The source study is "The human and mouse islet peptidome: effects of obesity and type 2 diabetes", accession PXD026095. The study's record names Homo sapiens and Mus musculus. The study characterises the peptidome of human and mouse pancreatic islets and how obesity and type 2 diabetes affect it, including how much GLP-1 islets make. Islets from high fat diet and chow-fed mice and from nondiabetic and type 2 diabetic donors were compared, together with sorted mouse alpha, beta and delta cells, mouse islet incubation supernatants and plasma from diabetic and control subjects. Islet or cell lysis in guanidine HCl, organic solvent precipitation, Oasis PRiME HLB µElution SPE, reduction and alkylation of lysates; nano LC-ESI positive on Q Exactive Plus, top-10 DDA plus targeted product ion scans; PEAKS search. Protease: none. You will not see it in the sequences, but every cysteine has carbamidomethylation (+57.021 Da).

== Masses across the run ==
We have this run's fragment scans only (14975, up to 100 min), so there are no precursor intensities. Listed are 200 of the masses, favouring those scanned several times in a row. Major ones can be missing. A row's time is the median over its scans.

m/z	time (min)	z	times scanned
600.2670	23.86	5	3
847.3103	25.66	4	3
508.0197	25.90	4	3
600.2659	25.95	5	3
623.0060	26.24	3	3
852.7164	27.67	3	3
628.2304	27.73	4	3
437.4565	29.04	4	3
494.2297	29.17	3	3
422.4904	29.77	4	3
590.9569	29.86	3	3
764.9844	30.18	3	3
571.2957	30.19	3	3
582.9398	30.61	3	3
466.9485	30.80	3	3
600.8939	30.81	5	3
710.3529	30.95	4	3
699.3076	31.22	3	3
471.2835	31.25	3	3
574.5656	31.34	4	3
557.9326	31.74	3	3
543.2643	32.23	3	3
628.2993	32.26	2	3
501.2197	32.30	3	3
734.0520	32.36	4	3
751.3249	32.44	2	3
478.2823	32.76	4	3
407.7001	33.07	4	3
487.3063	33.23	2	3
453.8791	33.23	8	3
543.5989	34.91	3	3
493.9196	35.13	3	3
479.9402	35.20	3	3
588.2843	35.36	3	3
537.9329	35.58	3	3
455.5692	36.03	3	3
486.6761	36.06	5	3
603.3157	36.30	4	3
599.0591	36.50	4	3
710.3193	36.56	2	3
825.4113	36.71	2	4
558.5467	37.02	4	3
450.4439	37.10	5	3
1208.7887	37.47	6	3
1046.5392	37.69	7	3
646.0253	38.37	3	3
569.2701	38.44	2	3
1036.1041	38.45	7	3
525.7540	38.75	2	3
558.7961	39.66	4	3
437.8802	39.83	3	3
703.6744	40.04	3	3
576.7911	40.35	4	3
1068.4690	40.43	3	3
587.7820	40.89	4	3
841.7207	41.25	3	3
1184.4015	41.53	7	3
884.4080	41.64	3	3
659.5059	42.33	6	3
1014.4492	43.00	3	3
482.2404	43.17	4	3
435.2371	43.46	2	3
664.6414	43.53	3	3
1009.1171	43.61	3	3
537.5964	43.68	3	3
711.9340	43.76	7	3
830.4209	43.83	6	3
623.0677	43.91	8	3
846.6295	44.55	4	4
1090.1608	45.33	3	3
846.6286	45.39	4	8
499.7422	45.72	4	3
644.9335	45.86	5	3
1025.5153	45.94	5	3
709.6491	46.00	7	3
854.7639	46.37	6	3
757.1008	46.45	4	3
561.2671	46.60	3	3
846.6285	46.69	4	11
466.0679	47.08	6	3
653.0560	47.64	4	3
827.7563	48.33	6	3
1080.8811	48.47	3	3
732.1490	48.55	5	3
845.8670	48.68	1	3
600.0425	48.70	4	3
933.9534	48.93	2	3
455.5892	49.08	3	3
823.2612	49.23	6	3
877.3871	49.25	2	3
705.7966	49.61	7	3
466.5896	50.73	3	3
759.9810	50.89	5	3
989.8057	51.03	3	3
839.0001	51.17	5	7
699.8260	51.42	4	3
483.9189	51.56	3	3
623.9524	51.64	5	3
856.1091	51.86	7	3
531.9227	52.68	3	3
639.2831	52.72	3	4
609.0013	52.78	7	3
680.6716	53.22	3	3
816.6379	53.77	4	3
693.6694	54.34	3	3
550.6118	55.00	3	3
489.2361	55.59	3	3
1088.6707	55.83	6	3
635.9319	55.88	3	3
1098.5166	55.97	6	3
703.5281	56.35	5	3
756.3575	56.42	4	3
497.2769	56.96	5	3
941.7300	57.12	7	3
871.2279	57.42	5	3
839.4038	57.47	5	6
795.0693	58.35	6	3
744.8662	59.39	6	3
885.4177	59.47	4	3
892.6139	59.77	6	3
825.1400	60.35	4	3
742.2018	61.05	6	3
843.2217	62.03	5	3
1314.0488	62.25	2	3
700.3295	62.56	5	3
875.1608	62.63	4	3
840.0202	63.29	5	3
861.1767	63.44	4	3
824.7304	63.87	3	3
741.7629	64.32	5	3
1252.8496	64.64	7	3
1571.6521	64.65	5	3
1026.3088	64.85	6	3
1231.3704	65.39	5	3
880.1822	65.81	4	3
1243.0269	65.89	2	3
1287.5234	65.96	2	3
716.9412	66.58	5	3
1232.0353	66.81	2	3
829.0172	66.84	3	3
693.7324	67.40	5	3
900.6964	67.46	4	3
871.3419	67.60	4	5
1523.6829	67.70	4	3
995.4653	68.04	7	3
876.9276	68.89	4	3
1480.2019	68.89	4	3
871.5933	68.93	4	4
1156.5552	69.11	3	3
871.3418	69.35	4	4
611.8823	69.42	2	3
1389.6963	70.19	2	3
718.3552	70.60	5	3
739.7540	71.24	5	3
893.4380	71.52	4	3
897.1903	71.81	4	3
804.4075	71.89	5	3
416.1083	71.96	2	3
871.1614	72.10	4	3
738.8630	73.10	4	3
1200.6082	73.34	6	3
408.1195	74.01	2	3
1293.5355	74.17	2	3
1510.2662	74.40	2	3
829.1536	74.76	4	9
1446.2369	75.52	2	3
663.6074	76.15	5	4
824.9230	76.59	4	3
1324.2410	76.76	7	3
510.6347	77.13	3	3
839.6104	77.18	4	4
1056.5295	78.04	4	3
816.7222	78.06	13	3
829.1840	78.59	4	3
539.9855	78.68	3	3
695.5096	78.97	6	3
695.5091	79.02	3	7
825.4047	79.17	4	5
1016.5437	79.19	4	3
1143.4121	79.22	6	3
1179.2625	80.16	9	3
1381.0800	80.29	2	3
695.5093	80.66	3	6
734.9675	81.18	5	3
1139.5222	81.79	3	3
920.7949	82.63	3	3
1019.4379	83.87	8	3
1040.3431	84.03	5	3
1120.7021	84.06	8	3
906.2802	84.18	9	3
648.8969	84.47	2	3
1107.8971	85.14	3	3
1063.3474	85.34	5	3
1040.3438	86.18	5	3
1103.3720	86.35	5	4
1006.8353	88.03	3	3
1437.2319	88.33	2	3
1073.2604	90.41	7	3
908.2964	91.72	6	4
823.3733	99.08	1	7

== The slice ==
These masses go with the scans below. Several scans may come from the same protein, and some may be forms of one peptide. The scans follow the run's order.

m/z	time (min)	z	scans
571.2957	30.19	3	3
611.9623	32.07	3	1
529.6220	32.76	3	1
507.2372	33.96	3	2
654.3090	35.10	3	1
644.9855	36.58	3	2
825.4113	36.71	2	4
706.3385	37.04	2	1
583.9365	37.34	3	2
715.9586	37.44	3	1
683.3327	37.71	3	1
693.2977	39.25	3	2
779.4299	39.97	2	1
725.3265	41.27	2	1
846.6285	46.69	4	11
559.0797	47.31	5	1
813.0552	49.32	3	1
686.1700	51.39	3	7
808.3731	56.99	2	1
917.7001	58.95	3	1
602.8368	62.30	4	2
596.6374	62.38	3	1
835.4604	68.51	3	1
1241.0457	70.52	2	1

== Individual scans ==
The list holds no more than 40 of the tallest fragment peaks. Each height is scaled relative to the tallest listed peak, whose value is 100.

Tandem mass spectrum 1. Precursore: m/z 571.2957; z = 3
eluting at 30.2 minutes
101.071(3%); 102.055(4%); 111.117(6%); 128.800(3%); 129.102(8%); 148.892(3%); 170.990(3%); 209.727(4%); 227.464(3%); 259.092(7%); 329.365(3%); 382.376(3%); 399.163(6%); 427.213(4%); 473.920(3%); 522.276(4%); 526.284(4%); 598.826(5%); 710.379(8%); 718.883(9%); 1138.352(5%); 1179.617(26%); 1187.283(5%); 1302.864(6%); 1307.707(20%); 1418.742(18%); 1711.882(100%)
Identified fragments: 101.071 -> imm Q; 102.055 -> imm E; 259.092 -> y2-NH3; 427.213 -> b8++; 526.284 -> b10++; 710.379 -> b13-NH3++; 718.883 -> b13++; 1179.617 -> b11; 1307.707 -> b12; 1418.742 -> b13-H2O
Peptide: GGARPREEVVQKEQE, fairly high
Protein: Eukaryotic translation initiation factor 4H (EIF4H, Q15056, Homo sapiens)

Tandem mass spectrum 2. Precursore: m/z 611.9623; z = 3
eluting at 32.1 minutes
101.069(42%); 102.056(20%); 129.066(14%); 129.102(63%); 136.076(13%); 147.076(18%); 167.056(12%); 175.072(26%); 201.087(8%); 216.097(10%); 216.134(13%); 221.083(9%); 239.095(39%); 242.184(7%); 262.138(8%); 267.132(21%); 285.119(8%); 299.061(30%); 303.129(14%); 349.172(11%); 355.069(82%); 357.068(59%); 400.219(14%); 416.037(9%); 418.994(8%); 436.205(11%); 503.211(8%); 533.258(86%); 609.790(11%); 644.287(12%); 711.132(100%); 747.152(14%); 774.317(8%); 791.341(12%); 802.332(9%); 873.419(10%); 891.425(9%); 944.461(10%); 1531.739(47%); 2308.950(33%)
Identified fragments: 101.069 -> imm Q; 102.056 -> imm E; 147.076 -> a2; 175.072 -> b2; 262.138 -> y2; 267.132 -> y5++; 285.119 -> b3-H2O; 303.129 -> b3; 349.172 -> y3; 400.219 -> internal-PSSK; 436.205 -> y4; 503.211 -> b5; 533.258 -> y5; 609.790 -> y11++; 644.287 -> y6-H2O; 774.317 -> y7-NH3; 791.341 -> y7; 873.419 -> b8; 944.461 -> b9; 1531.739 -> y14
Peptide: SSQAELKEAVEEPSSKD, high
Protein: Chromogranin-A (CHGA, P10645, Homo sapiens)

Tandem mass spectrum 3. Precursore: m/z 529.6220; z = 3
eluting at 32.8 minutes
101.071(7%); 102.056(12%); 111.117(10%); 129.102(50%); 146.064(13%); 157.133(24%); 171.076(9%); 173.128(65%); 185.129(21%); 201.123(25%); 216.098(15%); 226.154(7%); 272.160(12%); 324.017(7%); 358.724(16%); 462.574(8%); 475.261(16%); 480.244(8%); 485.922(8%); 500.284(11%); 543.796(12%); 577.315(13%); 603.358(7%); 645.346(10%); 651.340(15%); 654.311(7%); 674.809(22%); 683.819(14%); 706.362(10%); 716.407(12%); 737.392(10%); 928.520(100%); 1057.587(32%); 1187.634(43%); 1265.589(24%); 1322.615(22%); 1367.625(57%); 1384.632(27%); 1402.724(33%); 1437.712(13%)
Identified fragments: 157.133 -> a2; 185.129 -> b2; 358.724 -> y6++; 475.261 -> y4; 500.284 -> y9++; 543.796 -> y10++; 603.358 -> y5; 651.340 -> y12++; 737.392 -> y14++; 928.520 -> y8; 1187.634 -> y11; 1402.724 -> y13
Peptide: LATNTSAPDLKNVRS, high
Protein: Microtubule-associated protein 4 (MAP4, P27816, Homo sapiens)

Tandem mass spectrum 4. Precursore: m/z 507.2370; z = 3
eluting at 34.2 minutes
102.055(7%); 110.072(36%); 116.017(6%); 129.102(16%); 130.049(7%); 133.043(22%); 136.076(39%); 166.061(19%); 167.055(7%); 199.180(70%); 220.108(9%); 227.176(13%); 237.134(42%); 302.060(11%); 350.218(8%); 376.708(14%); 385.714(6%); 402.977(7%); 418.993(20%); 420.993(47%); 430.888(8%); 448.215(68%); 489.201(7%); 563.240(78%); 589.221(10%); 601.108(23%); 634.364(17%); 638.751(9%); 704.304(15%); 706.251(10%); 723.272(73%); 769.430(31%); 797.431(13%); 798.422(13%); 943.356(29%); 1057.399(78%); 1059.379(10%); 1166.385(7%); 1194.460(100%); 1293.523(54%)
Identified fragments: 102.055 -> imm E; 110.072 -> imm H; 130.049 -> y1-H2O; 133.043 -> imm C(cam); 136.076 -> imm Y; 199.180 -> a2; 227.176 -> b2; 237.134 -> internal-VH; 350.218 -> internal-IVH; 448.215 -> y4; 563.240 -> y5; 589.221 -> y10-NH3++; 634.364 -> b6; 638.751 -> y11-NH3++; 706.251 -> y6-NH3; 723.272 -> y6; 769.430 -> a7; 797.431 -> b7; 943.356 -> y8; 1057.399 -> y9; 1194.460 -> y10; 1293.523 -> y11
Peptide: LIVHNGYCDGRSE, high
Protein: Retinol-binding protein 4 (RBP4, P02753, Homo sapiens)

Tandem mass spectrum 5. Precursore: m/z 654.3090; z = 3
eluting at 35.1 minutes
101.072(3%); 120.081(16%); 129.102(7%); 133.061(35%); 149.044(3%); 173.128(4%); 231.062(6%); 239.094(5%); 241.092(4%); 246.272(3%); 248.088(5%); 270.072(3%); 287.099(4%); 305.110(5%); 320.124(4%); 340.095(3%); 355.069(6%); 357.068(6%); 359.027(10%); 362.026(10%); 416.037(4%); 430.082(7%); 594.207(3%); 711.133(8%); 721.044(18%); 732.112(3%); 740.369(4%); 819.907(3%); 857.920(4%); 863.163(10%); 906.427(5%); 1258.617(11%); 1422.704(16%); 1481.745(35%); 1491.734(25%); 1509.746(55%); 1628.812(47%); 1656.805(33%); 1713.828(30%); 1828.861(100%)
Identified fragments: 120.081 -> imm F; 133.061 -> y1; 173.128 -> a2; 231.062 -> y2-NH3; 248.088 -> y2; 287.099 -> y3-H2O; 305.110 -> y3; 320.124 -> internal-FGD; 819.907 -> b17-H2O++; 906.427 -> b19-NH3++; 1422.704 -> b15; 1481.745 -> a16; 1491.734 -> b16-H2O; 1509.746 -> b16; 1628.812 -> a17; 1656.805 -> b17; 1713.828 -> b18; 1828.861 -> b19
Peptide: TVTRSYRSVGGSGGGSFGDN, fairly high
Protein: Prelamin-A/C (LMNA, P02545, Homo sapiens)

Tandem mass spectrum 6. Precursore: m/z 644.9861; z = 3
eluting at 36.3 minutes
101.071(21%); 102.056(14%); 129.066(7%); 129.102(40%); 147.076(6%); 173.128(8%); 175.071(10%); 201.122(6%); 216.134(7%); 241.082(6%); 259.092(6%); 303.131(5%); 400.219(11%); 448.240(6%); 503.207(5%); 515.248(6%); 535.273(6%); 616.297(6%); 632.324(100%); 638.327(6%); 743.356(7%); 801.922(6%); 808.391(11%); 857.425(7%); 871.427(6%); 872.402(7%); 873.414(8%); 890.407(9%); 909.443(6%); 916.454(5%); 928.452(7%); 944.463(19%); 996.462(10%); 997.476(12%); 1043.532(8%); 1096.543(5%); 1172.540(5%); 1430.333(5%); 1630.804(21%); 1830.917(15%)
Against scan 2, this peptide measures about 99.07 Da heavier. Recurring here: scan 2's b2, b3, b5, b8 and b9. Shifted by that mass: scan 2's y3 to 448.240 (y4 here), y4 to 535.273 (y5 here), y5 to 632.324 (y6 here), y7 to 890.407 (y8 here), y14 to 1630.804 (y15 here).
Identified fragments: 101.071 -> imm Q; 102.056 -> imm E; 147.076 -> a2; 175.071 -> b2; 216.134 -> internal-SK; 241.082 -> internal-EE-H2O; 259.092 -> internal-EE; 303.131 -> b3; 400.219 -> internal-PSSK; 448.240 -> y4; 503.207 -> b5; 515.248 -> internal-PSSKD; 535.273 -> y5; 616.297 -> b6; 632.324 -> y6; 743.356 -> b14++; 871.427 -> y16-NH3++; 872.402 -> y8-H2O; 873.414 -> b8; 890.407 -> y8; 944.463 -> b9; 1043.532 -> b10; 1172.540 -> y11-NH3; 1630.804 -> y15
Peptide: SSQAELKEAVEEPSSKDV, high
Protein: Chromogranin-A (CHGA, P10645, Homo sapiens)

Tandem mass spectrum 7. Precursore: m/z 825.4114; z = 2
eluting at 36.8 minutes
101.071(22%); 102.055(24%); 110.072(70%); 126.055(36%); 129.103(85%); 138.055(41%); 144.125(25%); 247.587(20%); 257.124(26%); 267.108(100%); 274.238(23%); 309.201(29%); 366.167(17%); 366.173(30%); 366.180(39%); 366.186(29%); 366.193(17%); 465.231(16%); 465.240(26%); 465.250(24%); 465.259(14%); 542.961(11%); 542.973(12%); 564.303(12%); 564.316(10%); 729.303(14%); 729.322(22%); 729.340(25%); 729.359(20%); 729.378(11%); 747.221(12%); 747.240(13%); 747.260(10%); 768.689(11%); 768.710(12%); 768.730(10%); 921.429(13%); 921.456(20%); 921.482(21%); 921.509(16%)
Identified fragments: 101.071 -> imm Q; 102.055 -> a1; 110.072 -> imm H; 257.124 -> y2-H2O; 267.108 -> b2; 366.180 -> b3; 465.250 -> b4; 564.316 -> b5; 729.340 -> y6; 921.482 -> b8
Peptide: [+42.0106]-SHVVVKNDPELDQQ, fairly high
Protein: ATP-dependent RNA helicase DDX3Y (DDX3Y, O15523, Homo sapiens)

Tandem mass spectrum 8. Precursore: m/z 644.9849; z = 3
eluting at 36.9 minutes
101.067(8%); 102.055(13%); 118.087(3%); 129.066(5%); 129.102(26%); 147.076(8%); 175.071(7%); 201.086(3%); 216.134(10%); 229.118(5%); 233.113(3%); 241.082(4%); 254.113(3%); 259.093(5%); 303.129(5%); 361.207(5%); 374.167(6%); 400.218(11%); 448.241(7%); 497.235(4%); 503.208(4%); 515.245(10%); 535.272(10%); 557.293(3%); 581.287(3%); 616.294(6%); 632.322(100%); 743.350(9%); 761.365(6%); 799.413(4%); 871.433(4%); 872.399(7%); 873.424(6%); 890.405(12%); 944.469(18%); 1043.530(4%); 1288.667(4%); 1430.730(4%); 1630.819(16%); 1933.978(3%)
The same precursor as scan 6. Shared peaks include that scan's b9, b10, b14++, y4, y5, y6, y8 and y15.
Identified fragments: 102.055 -> imm E; 118.087 -> y1; 147.076 -> a2; 175.071 -> b2; 201.086 -> internal-AE; 216.134 -> internal-SK; 229.118 -> internal-VE; 233.113 -> y2; 241.082 -> internal-EE-H2O; 259.093 -> internal-EE; 303.129 -> b3; 361.207 -> y3; 374.167 -> b4; 400.218 -> internal-PSSK; 448.241 -> y4; 503.208 -> b5; 515.245 -> internal-PSSKD; 535.272 -> y5; 616.294 -> b6; 632.322 -> y6; 743.350 -> b14++; 761.365 -> y7; 871.433 -> y16-NH3++; 872.399 -> y8-H2O; 873.424 -> b8; 890.405 -> y8; 944.469 -> b9; 1043.530 -> b10; 1430.730 -> y13; 1630.819 -> y15
Peptide: SSQAELKEAVEEPSSKDV, high
Protein: Chromogranin-A (CHGA, P10645, Homo sapiens)

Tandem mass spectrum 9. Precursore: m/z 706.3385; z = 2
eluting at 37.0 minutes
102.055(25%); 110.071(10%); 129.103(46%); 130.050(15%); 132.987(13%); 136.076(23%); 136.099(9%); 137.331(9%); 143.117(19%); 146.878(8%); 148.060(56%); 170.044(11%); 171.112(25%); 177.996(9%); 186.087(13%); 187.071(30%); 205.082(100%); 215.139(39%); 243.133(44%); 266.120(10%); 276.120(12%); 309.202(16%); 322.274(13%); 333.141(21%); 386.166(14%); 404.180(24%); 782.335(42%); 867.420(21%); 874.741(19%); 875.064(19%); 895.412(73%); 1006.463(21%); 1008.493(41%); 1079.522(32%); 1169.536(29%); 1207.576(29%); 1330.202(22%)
Identified fragments: 102.055 -> imm E; 110.071 -> imm H; 130.050 -> y1-H2O; 148.060 -> y1; 186.087 -> internal-GAG; 187.071 -> y2-H2O; 205.082 -> y2; 215.139 -> a2; 243.133 -> b2; 276.120 -> y3; 333.141 -> y4; 386.166 -> y5-H2O; 404.180 -> y5; 782.335 -> b7; 867.420 -> a8; 895.412 -> b8; 1008.493 -> b9; 1079.522 -> b10; 1169.536 -> y12; 1207.576 -> b12
Peptide: IEESGEHIIAGAGE, high
Protein: Elongation factor 2 (EEF2, P13639, Homo sapiens)

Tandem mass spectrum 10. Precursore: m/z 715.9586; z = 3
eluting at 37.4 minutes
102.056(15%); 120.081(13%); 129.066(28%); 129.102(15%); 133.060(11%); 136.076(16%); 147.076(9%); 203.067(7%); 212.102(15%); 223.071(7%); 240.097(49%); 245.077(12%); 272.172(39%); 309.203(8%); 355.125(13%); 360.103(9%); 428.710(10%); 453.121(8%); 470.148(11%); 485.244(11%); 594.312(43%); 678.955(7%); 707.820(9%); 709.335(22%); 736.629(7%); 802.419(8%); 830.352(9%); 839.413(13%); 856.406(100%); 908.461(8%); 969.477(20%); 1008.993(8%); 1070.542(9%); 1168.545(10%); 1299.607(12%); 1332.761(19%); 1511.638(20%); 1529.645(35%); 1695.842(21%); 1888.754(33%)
Identified fragments: 102.056 -> a1; 120.081 -> imm F; 240.097 -> b2-H2O; 245.077 -> internal-DE; 272.172 -> y2; 355.125 -> b3-H2O; 360.103 -> internal-DDE; 428.710 -> y7++; 470.148 -> b4-H2O; 485.244 -> y8++; 594.312 -> y5; 707.820 -> y12++; 709.335 -> y6; 856.406 -> y7; 969.477 -> y8; 1070.542 -> y9; 1299.607 -> y11; 1511.638 -> y13-H2O; 1529.645 -> y13; 1888.754 -> y16
Peptide: EQDDEDDDNTLFDANHPR, high
Protein: Membrane protein FAM174A (FAM174A, Q8TBP5, Homo sapiens)

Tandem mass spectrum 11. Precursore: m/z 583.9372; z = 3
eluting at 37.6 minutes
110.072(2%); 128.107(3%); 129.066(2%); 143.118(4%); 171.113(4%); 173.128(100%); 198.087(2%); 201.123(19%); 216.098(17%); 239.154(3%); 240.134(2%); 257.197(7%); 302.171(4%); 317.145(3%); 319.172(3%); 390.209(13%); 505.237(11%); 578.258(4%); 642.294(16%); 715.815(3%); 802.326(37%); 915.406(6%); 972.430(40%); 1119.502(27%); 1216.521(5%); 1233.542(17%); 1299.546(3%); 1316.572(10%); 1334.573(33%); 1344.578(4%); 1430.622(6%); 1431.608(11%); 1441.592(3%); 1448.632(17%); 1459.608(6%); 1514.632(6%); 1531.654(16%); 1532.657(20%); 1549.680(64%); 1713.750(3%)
Identified fragments: 110.072 -> imm H; 129.066 -> internal-AG; 143.118 -> internal-GI-CO; 171.113 -> internal-GI; 173.128 -> a2; 198.087 -> internal-TN-H2O; 201.123 -> b2; 216.098 -> internal-TN; 302.171 -> b3; 317.145 -> internal-TNT; 319.172 -> y3; 390.209 -> y4; 505.237 -> y5; 578.258 -> parent-NH3+++; 642.294 -> y6; 715.815 -> y13-H2O++; 802.326 -> y7; 915.406 -> y8; 972.430 -> y9; 1119.502 -> y10; 1216.521 -> y11-NH3; 1233.542 -> y11; 1316.572 -> y12-H2O; 1430.622 -> y13-H2O; 1448.632 -> y13; 1532.657 -> y14-NH3; 1549.680 -> y14
Peptide: SITNTNFGICHDAGRS, high
Protein: Colipase (CLPS, P04118, Homo sapiens)

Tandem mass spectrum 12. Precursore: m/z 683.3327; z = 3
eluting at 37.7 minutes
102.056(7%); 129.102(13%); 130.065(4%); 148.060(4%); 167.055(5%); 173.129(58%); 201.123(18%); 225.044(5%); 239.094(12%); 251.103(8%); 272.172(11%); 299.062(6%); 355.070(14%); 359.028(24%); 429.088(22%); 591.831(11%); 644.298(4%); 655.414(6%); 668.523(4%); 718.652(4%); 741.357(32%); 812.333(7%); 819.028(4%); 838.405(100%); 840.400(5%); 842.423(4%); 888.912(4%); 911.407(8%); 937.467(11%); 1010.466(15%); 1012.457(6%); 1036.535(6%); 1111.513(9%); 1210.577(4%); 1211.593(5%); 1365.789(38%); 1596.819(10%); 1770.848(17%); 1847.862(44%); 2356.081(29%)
Identified fragments: 102.056 -> imm E; 173.129 -> a2; 201.123 -> b2; 272.172 -> y2; 644.298 -> y6; 741.357 -> y7; 838.405 -> y8; 888.912 -> b18++; 937.467 -> y9; 1012.457 -> b10; 1036.535 -> y10; 1111.513 -> b11; 1210.577 -> b12; 1847.862 -> y18
Peptide: TVAGTCVDHAVVPPGGEEPR, fairly high
Protein: Ephrin type-A receptor 2 (EPHA2, P29317, Homo sapiens)

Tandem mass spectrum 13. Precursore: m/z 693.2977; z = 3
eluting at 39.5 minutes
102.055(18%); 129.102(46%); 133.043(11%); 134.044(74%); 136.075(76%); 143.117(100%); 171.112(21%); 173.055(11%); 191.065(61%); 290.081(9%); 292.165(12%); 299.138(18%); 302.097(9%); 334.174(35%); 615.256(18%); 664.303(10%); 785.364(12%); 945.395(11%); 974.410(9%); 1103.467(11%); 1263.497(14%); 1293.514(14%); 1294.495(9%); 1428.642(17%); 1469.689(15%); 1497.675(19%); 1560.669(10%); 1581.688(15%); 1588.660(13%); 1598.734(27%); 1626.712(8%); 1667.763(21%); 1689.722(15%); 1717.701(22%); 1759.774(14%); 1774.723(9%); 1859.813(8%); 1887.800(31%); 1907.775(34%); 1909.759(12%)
Identified fragments: 102.055 -> imm E; 133.043 -> imm C(cam); 134.044 -> y1; 136.075 -> imm Y; 143.117 -> a2; 171.112 -> b2; 173.055 -> y2-H2O; 191.065 -> y2; 290.081 -> internal-CE; 292.165 -> internal-YK; 302.097 -> y3-H2O; 334.174 -> b3; 615.256 -> internal-YYKC; 664.303 -> b10++; 785.364 -> b6; 945.395 -> y15-H2O++; 1293.514 -> y11; 1469.689 -> a12; 1497.675 -> b12; 1581.688 -> b13-NH3; 1598.734 -> b13; 1859.813 -> a15; 1887.800 -> b15; 1907.775 -> y15
Peptide: GIYYKCPCERGLTCEGD, high
Protein: Colipase (CLPS, P04118, Homo sapiens)

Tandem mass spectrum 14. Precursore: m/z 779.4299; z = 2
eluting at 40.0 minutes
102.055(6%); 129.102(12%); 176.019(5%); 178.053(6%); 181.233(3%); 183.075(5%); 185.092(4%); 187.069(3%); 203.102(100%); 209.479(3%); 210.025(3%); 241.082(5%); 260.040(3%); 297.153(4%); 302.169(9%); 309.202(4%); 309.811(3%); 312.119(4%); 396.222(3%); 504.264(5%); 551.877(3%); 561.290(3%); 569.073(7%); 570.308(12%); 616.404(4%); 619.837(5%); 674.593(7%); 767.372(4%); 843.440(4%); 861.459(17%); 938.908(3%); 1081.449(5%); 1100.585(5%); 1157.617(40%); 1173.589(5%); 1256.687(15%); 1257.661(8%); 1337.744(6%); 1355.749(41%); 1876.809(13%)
Identified fragments: 185.092 -> y2-H2O; 203.102 -> y2; 297.153 -> internal-PAAG; 302.169 -> y3; 396.222 -> internal-PAAGV; 570.308 -> b13-H2O++; 619.837 -> b14-H2O++; 861.459 -> b9; 1100.585 -> b12; 1157.617 -> b13; 1256.687 -> b14; 1337.744 -> b15-H2O; 1355.749 -> b15
Peptide: KTTTLSGTAPAAGVVPS, fairly high
Protein: Microtubule-associated protein 4 (MAP4, P27816, Homo sapiens)

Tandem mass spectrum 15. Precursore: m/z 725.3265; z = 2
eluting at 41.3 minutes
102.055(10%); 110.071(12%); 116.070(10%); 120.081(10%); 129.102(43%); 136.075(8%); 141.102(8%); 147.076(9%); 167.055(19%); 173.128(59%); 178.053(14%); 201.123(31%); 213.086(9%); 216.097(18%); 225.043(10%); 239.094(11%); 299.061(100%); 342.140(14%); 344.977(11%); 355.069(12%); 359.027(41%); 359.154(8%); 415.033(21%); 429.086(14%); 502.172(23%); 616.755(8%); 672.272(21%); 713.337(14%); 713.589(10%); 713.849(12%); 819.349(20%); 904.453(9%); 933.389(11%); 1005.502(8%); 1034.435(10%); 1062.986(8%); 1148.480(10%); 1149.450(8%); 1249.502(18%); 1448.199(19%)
Relative to scan 11, this peptide measures about 300.15 Da lighter. Recurring here: scan 11's b2. Shifted by that mass: scan 11's y6 to 342.140 (y3 here), y7 to 502.172 (y4 here), y9 to 672.272 (y6 here), y10 to 819.349 (y7 here), y11 to 933.389 (y8 here).
Identified fragments: 110.071 -> imm H; 120.081 -> imm F; 173.128 -> a2; 201.123 -> b2; 342.140 -> y3; 502.172 -> y4; 616.755 -> y11-NH3++; 672.272 -> y6; 819.349 -> y7; 933.389 -> y8; 1034.435 -> y9; 1148.480 -> y10
Peptide: SITNTNFGICHDA, high
Protein: Colipase (CLPS, P04118, Homo sapiens)

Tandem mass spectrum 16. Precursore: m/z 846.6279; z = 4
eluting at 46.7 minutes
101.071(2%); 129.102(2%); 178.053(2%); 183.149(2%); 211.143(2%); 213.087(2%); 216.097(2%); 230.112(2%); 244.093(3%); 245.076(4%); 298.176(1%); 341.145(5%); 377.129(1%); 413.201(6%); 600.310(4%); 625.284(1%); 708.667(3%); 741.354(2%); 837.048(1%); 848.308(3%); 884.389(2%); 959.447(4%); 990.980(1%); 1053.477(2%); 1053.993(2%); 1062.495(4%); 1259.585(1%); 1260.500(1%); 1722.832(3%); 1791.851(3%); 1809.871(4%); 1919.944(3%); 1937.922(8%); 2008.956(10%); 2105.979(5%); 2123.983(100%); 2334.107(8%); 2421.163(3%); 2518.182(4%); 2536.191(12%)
Identified fragments: no ion series assigned
Peptide: no confident match

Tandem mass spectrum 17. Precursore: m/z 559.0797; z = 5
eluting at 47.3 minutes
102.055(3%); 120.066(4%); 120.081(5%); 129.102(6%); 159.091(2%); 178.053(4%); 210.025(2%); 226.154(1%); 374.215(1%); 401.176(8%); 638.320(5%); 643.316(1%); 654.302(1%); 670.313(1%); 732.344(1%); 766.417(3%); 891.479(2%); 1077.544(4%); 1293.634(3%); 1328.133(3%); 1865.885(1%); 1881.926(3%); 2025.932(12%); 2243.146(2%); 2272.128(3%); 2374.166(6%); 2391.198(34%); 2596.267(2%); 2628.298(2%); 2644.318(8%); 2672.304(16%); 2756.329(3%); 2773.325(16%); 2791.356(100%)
Identified fragments: 102.055 -> a1; 120.066 -> y1; 120.081 -> imm F; 401.176 -> b3; 638.320 -> y6; 766.417 -> y7; 1077.544 -> b17++; 1328.133 -> b22-NH3++; 2025.932 -> b16; 2374.166 -> y20-NH3; 2391.198 -> y20; 2644.318 -> y22-H2O; 2672.304 -> b22; 2791.356 -> parent
Peptide: ERDCRVSSFRVKENFDKARFSGT, low
Protein: Retinol-binding protein 4 (RBP4, P02753, Homo sapiens), if the peptide is right

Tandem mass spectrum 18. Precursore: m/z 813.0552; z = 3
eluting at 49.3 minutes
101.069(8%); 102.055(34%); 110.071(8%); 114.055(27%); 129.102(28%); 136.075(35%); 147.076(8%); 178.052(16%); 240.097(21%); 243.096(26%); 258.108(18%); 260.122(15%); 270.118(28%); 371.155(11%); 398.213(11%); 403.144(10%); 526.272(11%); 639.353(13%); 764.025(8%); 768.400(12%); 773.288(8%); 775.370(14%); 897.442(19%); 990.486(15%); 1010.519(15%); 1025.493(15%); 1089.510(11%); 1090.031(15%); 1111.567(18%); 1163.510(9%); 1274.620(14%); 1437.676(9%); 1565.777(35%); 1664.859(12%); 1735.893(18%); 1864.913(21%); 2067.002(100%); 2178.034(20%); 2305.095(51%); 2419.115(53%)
Identified fragments: 101.069 -> imm Q; 102.055 -> imm E; 110.071 -> imm H; 114.055 -> b1; 136.075 -> imm Y; 240.097 -> internal-EQ-H2O; 243.096 -> b2; 258.108 -> internal-EQ; 270.118 -> y2; 371.155 -> b3; 398.213 -> y3; 403.144 -> internal-SDEA; 526.272 -> y4; 639.353 -> y5; 768.400 -> y6; 773.288 -> b7; 775.370 -> y19+++; 897.442 -> y7; 990.486 -> y16++; 1010.519 -> y8; 1025.493 -> y17-NH3++; 1089.510 -> y18-NH3++; 1111.567 -> y9; 1163.510 -> b10; 1274.620 -> y10; 1437.676 -> y11; 1565.777 -> y12; 1664.859 -> y13; 1735.893 -> y14; 1864.913 -> y15; 2067.002 -> y17; 2178.034 -> y18-NH3; 2305.095 -> b19
Peptide: [+42.0106]-AEQSDEAVKYYTLEEIQKHN, high
Protein: Cytochrome b5 (CYB5A, P00167, Homo sapiens)

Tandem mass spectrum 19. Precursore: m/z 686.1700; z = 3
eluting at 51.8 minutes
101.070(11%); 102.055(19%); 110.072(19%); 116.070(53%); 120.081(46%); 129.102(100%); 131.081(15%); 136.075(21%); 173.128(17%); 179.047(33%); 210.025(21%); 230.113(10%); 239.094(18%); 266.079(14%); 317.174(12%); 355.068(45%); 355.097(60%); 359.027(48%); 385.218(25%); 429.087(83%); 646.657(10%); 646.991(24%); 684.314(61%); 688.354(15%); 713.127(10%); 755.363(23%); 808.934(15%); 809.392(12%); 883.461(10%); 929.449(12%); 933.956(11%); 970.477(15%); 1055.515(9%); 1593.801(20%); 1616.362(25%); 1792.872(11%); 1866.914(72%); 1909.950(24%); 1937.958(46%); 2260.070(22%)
Identified fragments: no ion series assigned
Peptide: not identified

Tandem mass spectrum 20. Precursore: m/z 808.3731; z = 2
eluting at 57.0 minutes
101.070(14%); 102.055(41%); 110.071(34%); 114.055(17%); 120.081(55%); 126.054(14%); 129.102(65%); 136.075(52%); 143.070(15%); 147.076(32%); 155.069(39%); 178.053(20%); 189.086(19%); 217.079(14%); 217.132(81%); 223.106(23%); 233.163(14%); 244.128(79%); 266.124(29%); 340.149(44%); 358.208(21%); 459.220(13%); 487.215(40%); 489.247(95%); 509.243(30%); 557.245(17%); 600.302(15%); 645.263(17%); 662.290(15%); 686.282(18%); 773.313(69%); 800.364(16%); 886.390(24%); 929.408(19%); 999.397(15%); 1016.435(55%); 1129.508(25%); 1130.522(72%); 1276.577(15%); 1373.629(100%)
Identified fragments: 101.070 -> imm Q; 102.055 -> imm E; 110.071 -> imm H; 114.055 -> b1; 120.081 -> imm F; 136.075 -> imm Y; 147.076 -> y1; 189.086 -> internal-SE-CO; 217.079 -> internal-SE; 244.128 -> y2; 266.124 -> internal-QH; 340.149 -> b3; 358.208 -> internal-PFL; 459.220 -> a4; 487.215 -> b4; 509.243 -> y4; 557.245 -> internal-YQHQ; 600.302 -> b5; 800.364 -> y6; 929.408 -> y7; 999.397 -> y8-NH3; 1016.435 -> y8; 1129.508 -> y9; 1276.577 -> y10; 1373.629 -> y11
Peptide: [+42.0106]-AEPFLSEYQHQPQ, high
Protein: Protein HEXIM1 (HEXIM1, O94992, Homo sapiens)

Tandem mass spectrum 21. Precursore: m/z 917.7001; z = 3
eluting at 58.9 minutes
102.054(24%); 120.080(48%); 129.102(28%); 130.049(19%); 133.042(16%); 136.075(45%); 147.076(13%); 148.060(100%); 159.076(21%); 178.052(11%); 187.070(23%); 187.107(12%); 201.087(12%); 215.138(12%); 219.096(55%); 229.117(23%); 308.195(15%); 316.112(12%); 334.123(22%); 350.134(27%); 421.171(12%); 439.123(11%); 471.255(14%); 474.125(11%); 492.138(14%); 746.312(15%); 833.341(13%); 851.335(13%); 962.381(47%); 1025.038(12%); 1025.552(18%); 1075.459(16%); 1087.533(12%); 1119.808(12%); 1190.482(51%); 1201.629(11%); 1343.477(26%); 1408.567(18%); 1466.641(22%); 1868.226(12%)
Identified fragments: 102.054 -> imm E; 120.080 -> imm F; 130.049 -> y1-H2O; 133.042 -> imm C(cam); 136.075 -> imm Y; 148.060 -> y1; 159.076 -> internal-AS; 187.070 -> internal-DA; 201.087 -> y2-H2O; 219.096 -> y2; 229.117 -> internal-ID; 308.195 -> internal-PPL; 316.112 -> y3-H2O; 334.123 -> y3; 350.134 -> b3; 421.171 -> b4; 471.255 -> internal-PPLY; 492.138 -> internal-CDSE; 746.312 -> internal-PPLYCD
Peptide: SDFASNCCSINSPPLYCDSEIDAE, fairly high
Protein: Vitamin D-binding protein (GC, P02774, Homo sapiens)

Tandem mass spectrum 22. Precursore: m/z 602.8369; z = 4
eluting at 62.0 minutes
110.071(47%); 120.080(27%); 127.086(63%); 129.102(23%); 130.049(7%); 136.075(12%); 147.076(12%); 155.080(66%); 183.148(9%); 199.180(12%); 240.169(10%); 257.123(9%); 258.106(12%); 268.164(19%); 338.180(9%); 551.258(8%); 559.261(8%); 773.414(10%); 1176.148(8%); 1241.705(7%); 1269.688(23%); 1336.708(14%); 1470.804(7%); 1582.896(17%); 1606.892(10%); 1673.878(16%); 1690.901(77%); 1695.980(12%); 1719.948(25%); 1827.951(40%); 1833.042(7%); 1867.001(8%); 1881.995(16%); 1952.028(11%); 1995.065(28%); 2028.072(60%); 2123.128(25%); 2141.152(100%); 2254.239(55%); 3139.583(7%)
Identified fragments: 110.071 -> imm H; 120.080 -> imm F; 127.086 -> a2; 130.049 -> y1-NH3; 147.076 -> y1; 155.080 -> b2; 240.169 -> a3; 257.123 -> y2-H2O; 258.106 -> y2-NH3; 268.164 -> b3; 338.180 -> internal-TVH; 559.261 -> y4; 1176.148 -> y19++; 1336.708 -> y10; 1673.878 -> y13-NH3; 1690.901 -> y13; 1719.948 -> b15-NH3; 1827.951 -> y14; 1833.042 -> b16-NH3; 2028.072 -> y16; 2123.128 -> y17-H2O; 2141.152 -> y17; 2254.239 -> y18
Peptide: GPIITVHPKEIRTFFIHFQQ, fairly high
Protein: Epididymis-specific alpha-mannosidase (MAN2B2, Q9Y2E5, Homo sapiens)

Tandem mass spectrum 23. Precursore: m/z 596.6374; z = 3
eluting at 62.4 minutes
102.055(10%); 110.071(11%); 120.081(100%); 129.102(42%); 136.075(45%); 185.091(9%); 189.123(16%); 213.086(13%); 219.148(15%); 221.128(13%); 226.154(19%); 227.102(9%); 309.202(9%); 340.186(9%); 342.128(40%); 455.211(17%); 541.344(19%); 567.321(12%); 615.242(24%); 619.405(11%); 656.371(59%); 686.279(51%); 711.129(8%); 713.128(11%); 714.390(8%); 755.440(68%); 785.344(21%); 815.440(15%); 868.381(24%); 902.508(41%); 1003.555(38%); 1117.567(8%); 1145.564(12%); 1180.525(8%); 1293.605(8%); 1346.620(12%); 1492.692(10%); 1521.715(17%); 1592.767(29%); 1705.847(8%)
Identified fragments: 102.055 -> imm E; 120.081 -> imm F; 185.091 -> a2; 189.123 -> y2; 213.086 -> b2; 227.102 -> internal-PE; 340.186 -> internal-PEL; 342.128 -> b3; 455.211 -> b4; 541.344 -> y5; 615.242 -> b5; 656.371 -> y6; 686.279 -> b6; 755.440 -> y7; 785.344 -> b7; 868.381 -> b8-H2O; 902.508 -> y8; 1003.555 -> y9
Peptide: DPELCAVTFVDRPVIG, high
Protein: Beta-galactosidase (GLB1, P16278, Homo sapiens)

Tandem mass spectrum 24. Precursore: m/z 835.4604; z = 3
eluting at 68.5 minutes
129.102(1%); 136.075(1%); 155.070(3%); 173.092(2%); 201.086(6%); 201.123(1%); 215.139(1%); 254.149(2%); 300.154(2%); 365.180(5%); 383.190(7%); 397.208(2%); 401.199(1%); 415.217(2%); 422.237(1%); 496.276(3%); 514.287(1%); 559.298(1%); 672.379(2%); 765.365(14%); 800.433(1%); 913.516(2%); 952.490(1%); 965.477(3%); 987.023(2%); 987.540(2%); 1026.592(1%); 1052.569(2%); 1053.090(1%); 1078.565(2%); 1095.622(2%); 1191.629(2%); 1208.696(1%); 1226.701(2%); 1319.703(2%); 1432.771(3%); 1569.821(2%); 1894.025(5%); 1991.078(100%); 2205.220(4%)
Identified fragments: 136.075 -> imm Y; 173.092 -> a2; 201.086 -> b2; 201.123 -> internal-VT; 215.139 -> internal-TL; 300.154 -> b3; 383.190 -> y6++; 401.199 -> b4; 422.237 -> internal-LPPN; 496.276 -> b5-H2O; 514.287 -> b5; 559.298 -> internal-PPNLH; 672.379 -> internal-PPNLHL; 765.365 -> y6; 965.477 -> y8; 987.023 -> y17-H2O++; 987.540 -> y17-NH3++; 1052.569 -> y18++; 1078.565 -> y9; 1191.629 -> y10; 1319.703 -> y11; 1432.771 -> y12; 1894.025 -> y16; 1991.078 -> y17; 2205.220 -> y19
Peptide: EAVTLPPNLHLQILSIPGWRYS, high
Protein: Epididymis-specific alpha-mannosidase (MAN2B2, Q9Y2E5, Homo sapiens)

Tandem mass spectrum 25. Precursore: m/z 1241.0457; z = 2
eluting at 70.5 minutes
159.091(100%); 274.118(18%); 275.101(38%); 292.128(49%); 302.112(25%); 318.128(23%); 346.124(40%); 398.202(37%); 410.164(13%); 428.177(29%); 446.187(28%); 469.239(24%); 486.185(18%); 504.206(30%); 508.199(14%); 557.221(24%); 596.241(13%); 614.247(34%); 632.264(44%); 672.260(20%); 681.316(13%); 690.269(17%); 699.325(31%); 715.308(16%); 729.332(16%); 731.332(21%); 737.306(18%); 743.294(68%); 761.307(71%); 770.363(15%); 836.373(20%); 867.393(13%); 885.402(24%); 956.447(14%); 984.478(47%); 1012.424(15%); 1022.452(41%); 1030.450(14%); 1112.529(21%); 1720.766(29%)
Identified fragments: 159.091 -> imm W; 274.118 -> y2-H2O; 292.128 -> y2; 302.112 -> internal-DW; 318.128 -> a3; 346.124 -> b3; 398.202 -> internal-PTAQ; 469.239 -> internal-PTAQA; 504.206 -> internal-TTDW; 508.199 -> y4; 672.260 -> b6-H2O; 690.269 -> b6; 737.306 -> y7; 743.294 -> b7-H2O; 761.307 -> b7; 836.373 -> y8; 1012.424 -> b10-H2O; 1022.452 -> y9; 1030.450 -> b10; 1720.766 -> y16
Peptide: TEDWSAAPTAQATEWVGATTDWS, fairly high
Protein: Small ribosomal subunit protein uS2B (RPSA2, A0A8I5KQE6, Homo sapiens) (or a close relative)

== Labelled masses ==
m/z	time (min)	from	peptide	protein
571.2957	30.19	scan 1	GGARPREEVVQKEQE	EIF4H
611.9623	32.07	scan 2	SSQAELKEAVEEPSSKD	CHGA
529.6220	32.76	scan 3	LATNTSAPDLKNVRS	MAP4
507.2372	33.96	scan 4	LIVHNGYCDGRSE	RBP4
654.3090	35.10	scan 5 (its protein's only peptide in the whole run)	TVTRSYRSVGGSGGGSFGDN	LMNA (rests on one peptide)
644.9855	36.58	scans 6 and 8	SSQAELKEAVEEPSSKDV	CHGA
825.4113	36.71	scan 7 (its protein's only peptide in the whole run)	[+42.0106]-SHVVVKNDPELDQQ	DDX3Y (rests on one peptide)
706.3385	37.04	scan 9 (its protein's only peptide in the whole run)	IEESGEHIIAGAGE	EEF2 (rests on one peptide)
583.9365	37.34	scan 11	SITNTNFGICHDAGRS	CLPS
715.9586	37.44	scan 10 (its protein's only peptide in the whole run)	EQDDEDDDNTLFDANHPR	FAM174A (rests on one peptide)
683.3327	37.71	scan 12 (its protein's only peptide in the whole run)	TVAGTCVDHAVVPPGGEEPR	EPHA2 (rests on one peptide)
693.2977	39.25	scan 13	GIYYKCPCERGLTCEGD	CLPS
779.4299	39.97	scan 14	KTTTLSGTAPAAGVVPS	MAP4
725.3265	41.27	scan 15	SITNTNFGICHDA	CLPS
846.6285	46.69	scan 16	unassigned	-
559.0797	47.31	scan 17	ERDCRVSSFRVKENFDKARFSGT (uncertain)	RBP4, if the peptide is right
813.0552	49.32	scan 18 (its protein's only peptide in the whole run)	[+42.0106]-AEQSDEAVKYYTLEEIQKHN	CYB5A (rests on one peptide)
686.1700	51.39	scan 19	unassigned	-
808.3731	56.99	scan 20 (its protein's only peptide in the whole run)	[+42.0106]-AEPFLSEYQHQPQ	HEXIM1 (rests on one peptide)
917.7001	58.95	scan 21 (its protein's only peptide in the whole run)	SDFASNCCSINSPPLYCDSEIDAE	GC (rests on one peptide)
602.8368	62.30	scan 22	GPIITVHPKEIRTFFIHFQQ	MAN2B2
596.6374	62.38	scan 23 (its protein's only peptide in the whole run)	DPELCAVTFVDRPVIG	GLB1 (rests on one peptide)
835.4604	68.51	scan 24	EAVTLPPNLHLQILSIPGWRYS	MAN2B2
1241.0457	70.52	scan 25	TEDWSAAPTAQATEWVGATTDWS	RPSA2 (or a close relative)

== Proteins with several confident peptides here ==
- Scans 2, 6 and 8: 2 peptides of Chromogranin-A (CHGA, P10645, Homo sapiens). These scans cover residues 112-129 of its 457 residues.
- Scans 3 and 14: 2 peptides of Microtubule-associated protein 4 (MAP4, P27816, Homo sapiens). These scans cover residues 871-887 and 923-937 of its 1152 residues.
- Scans 11, 13 and 15: 3 peptides of Colipase (CLPS, P04118, Homo sapiens). These scans cover residues 73-89 and 95-110 of its 112 residues.
- Scans 22 and 24: 2 peptides of Epididymis-specific alpha-mannosidase (MAN2B2, Q9Y2E5, Homo sapiens). These scans cover residues 867-888 and 989-1008 of its 1009 residues.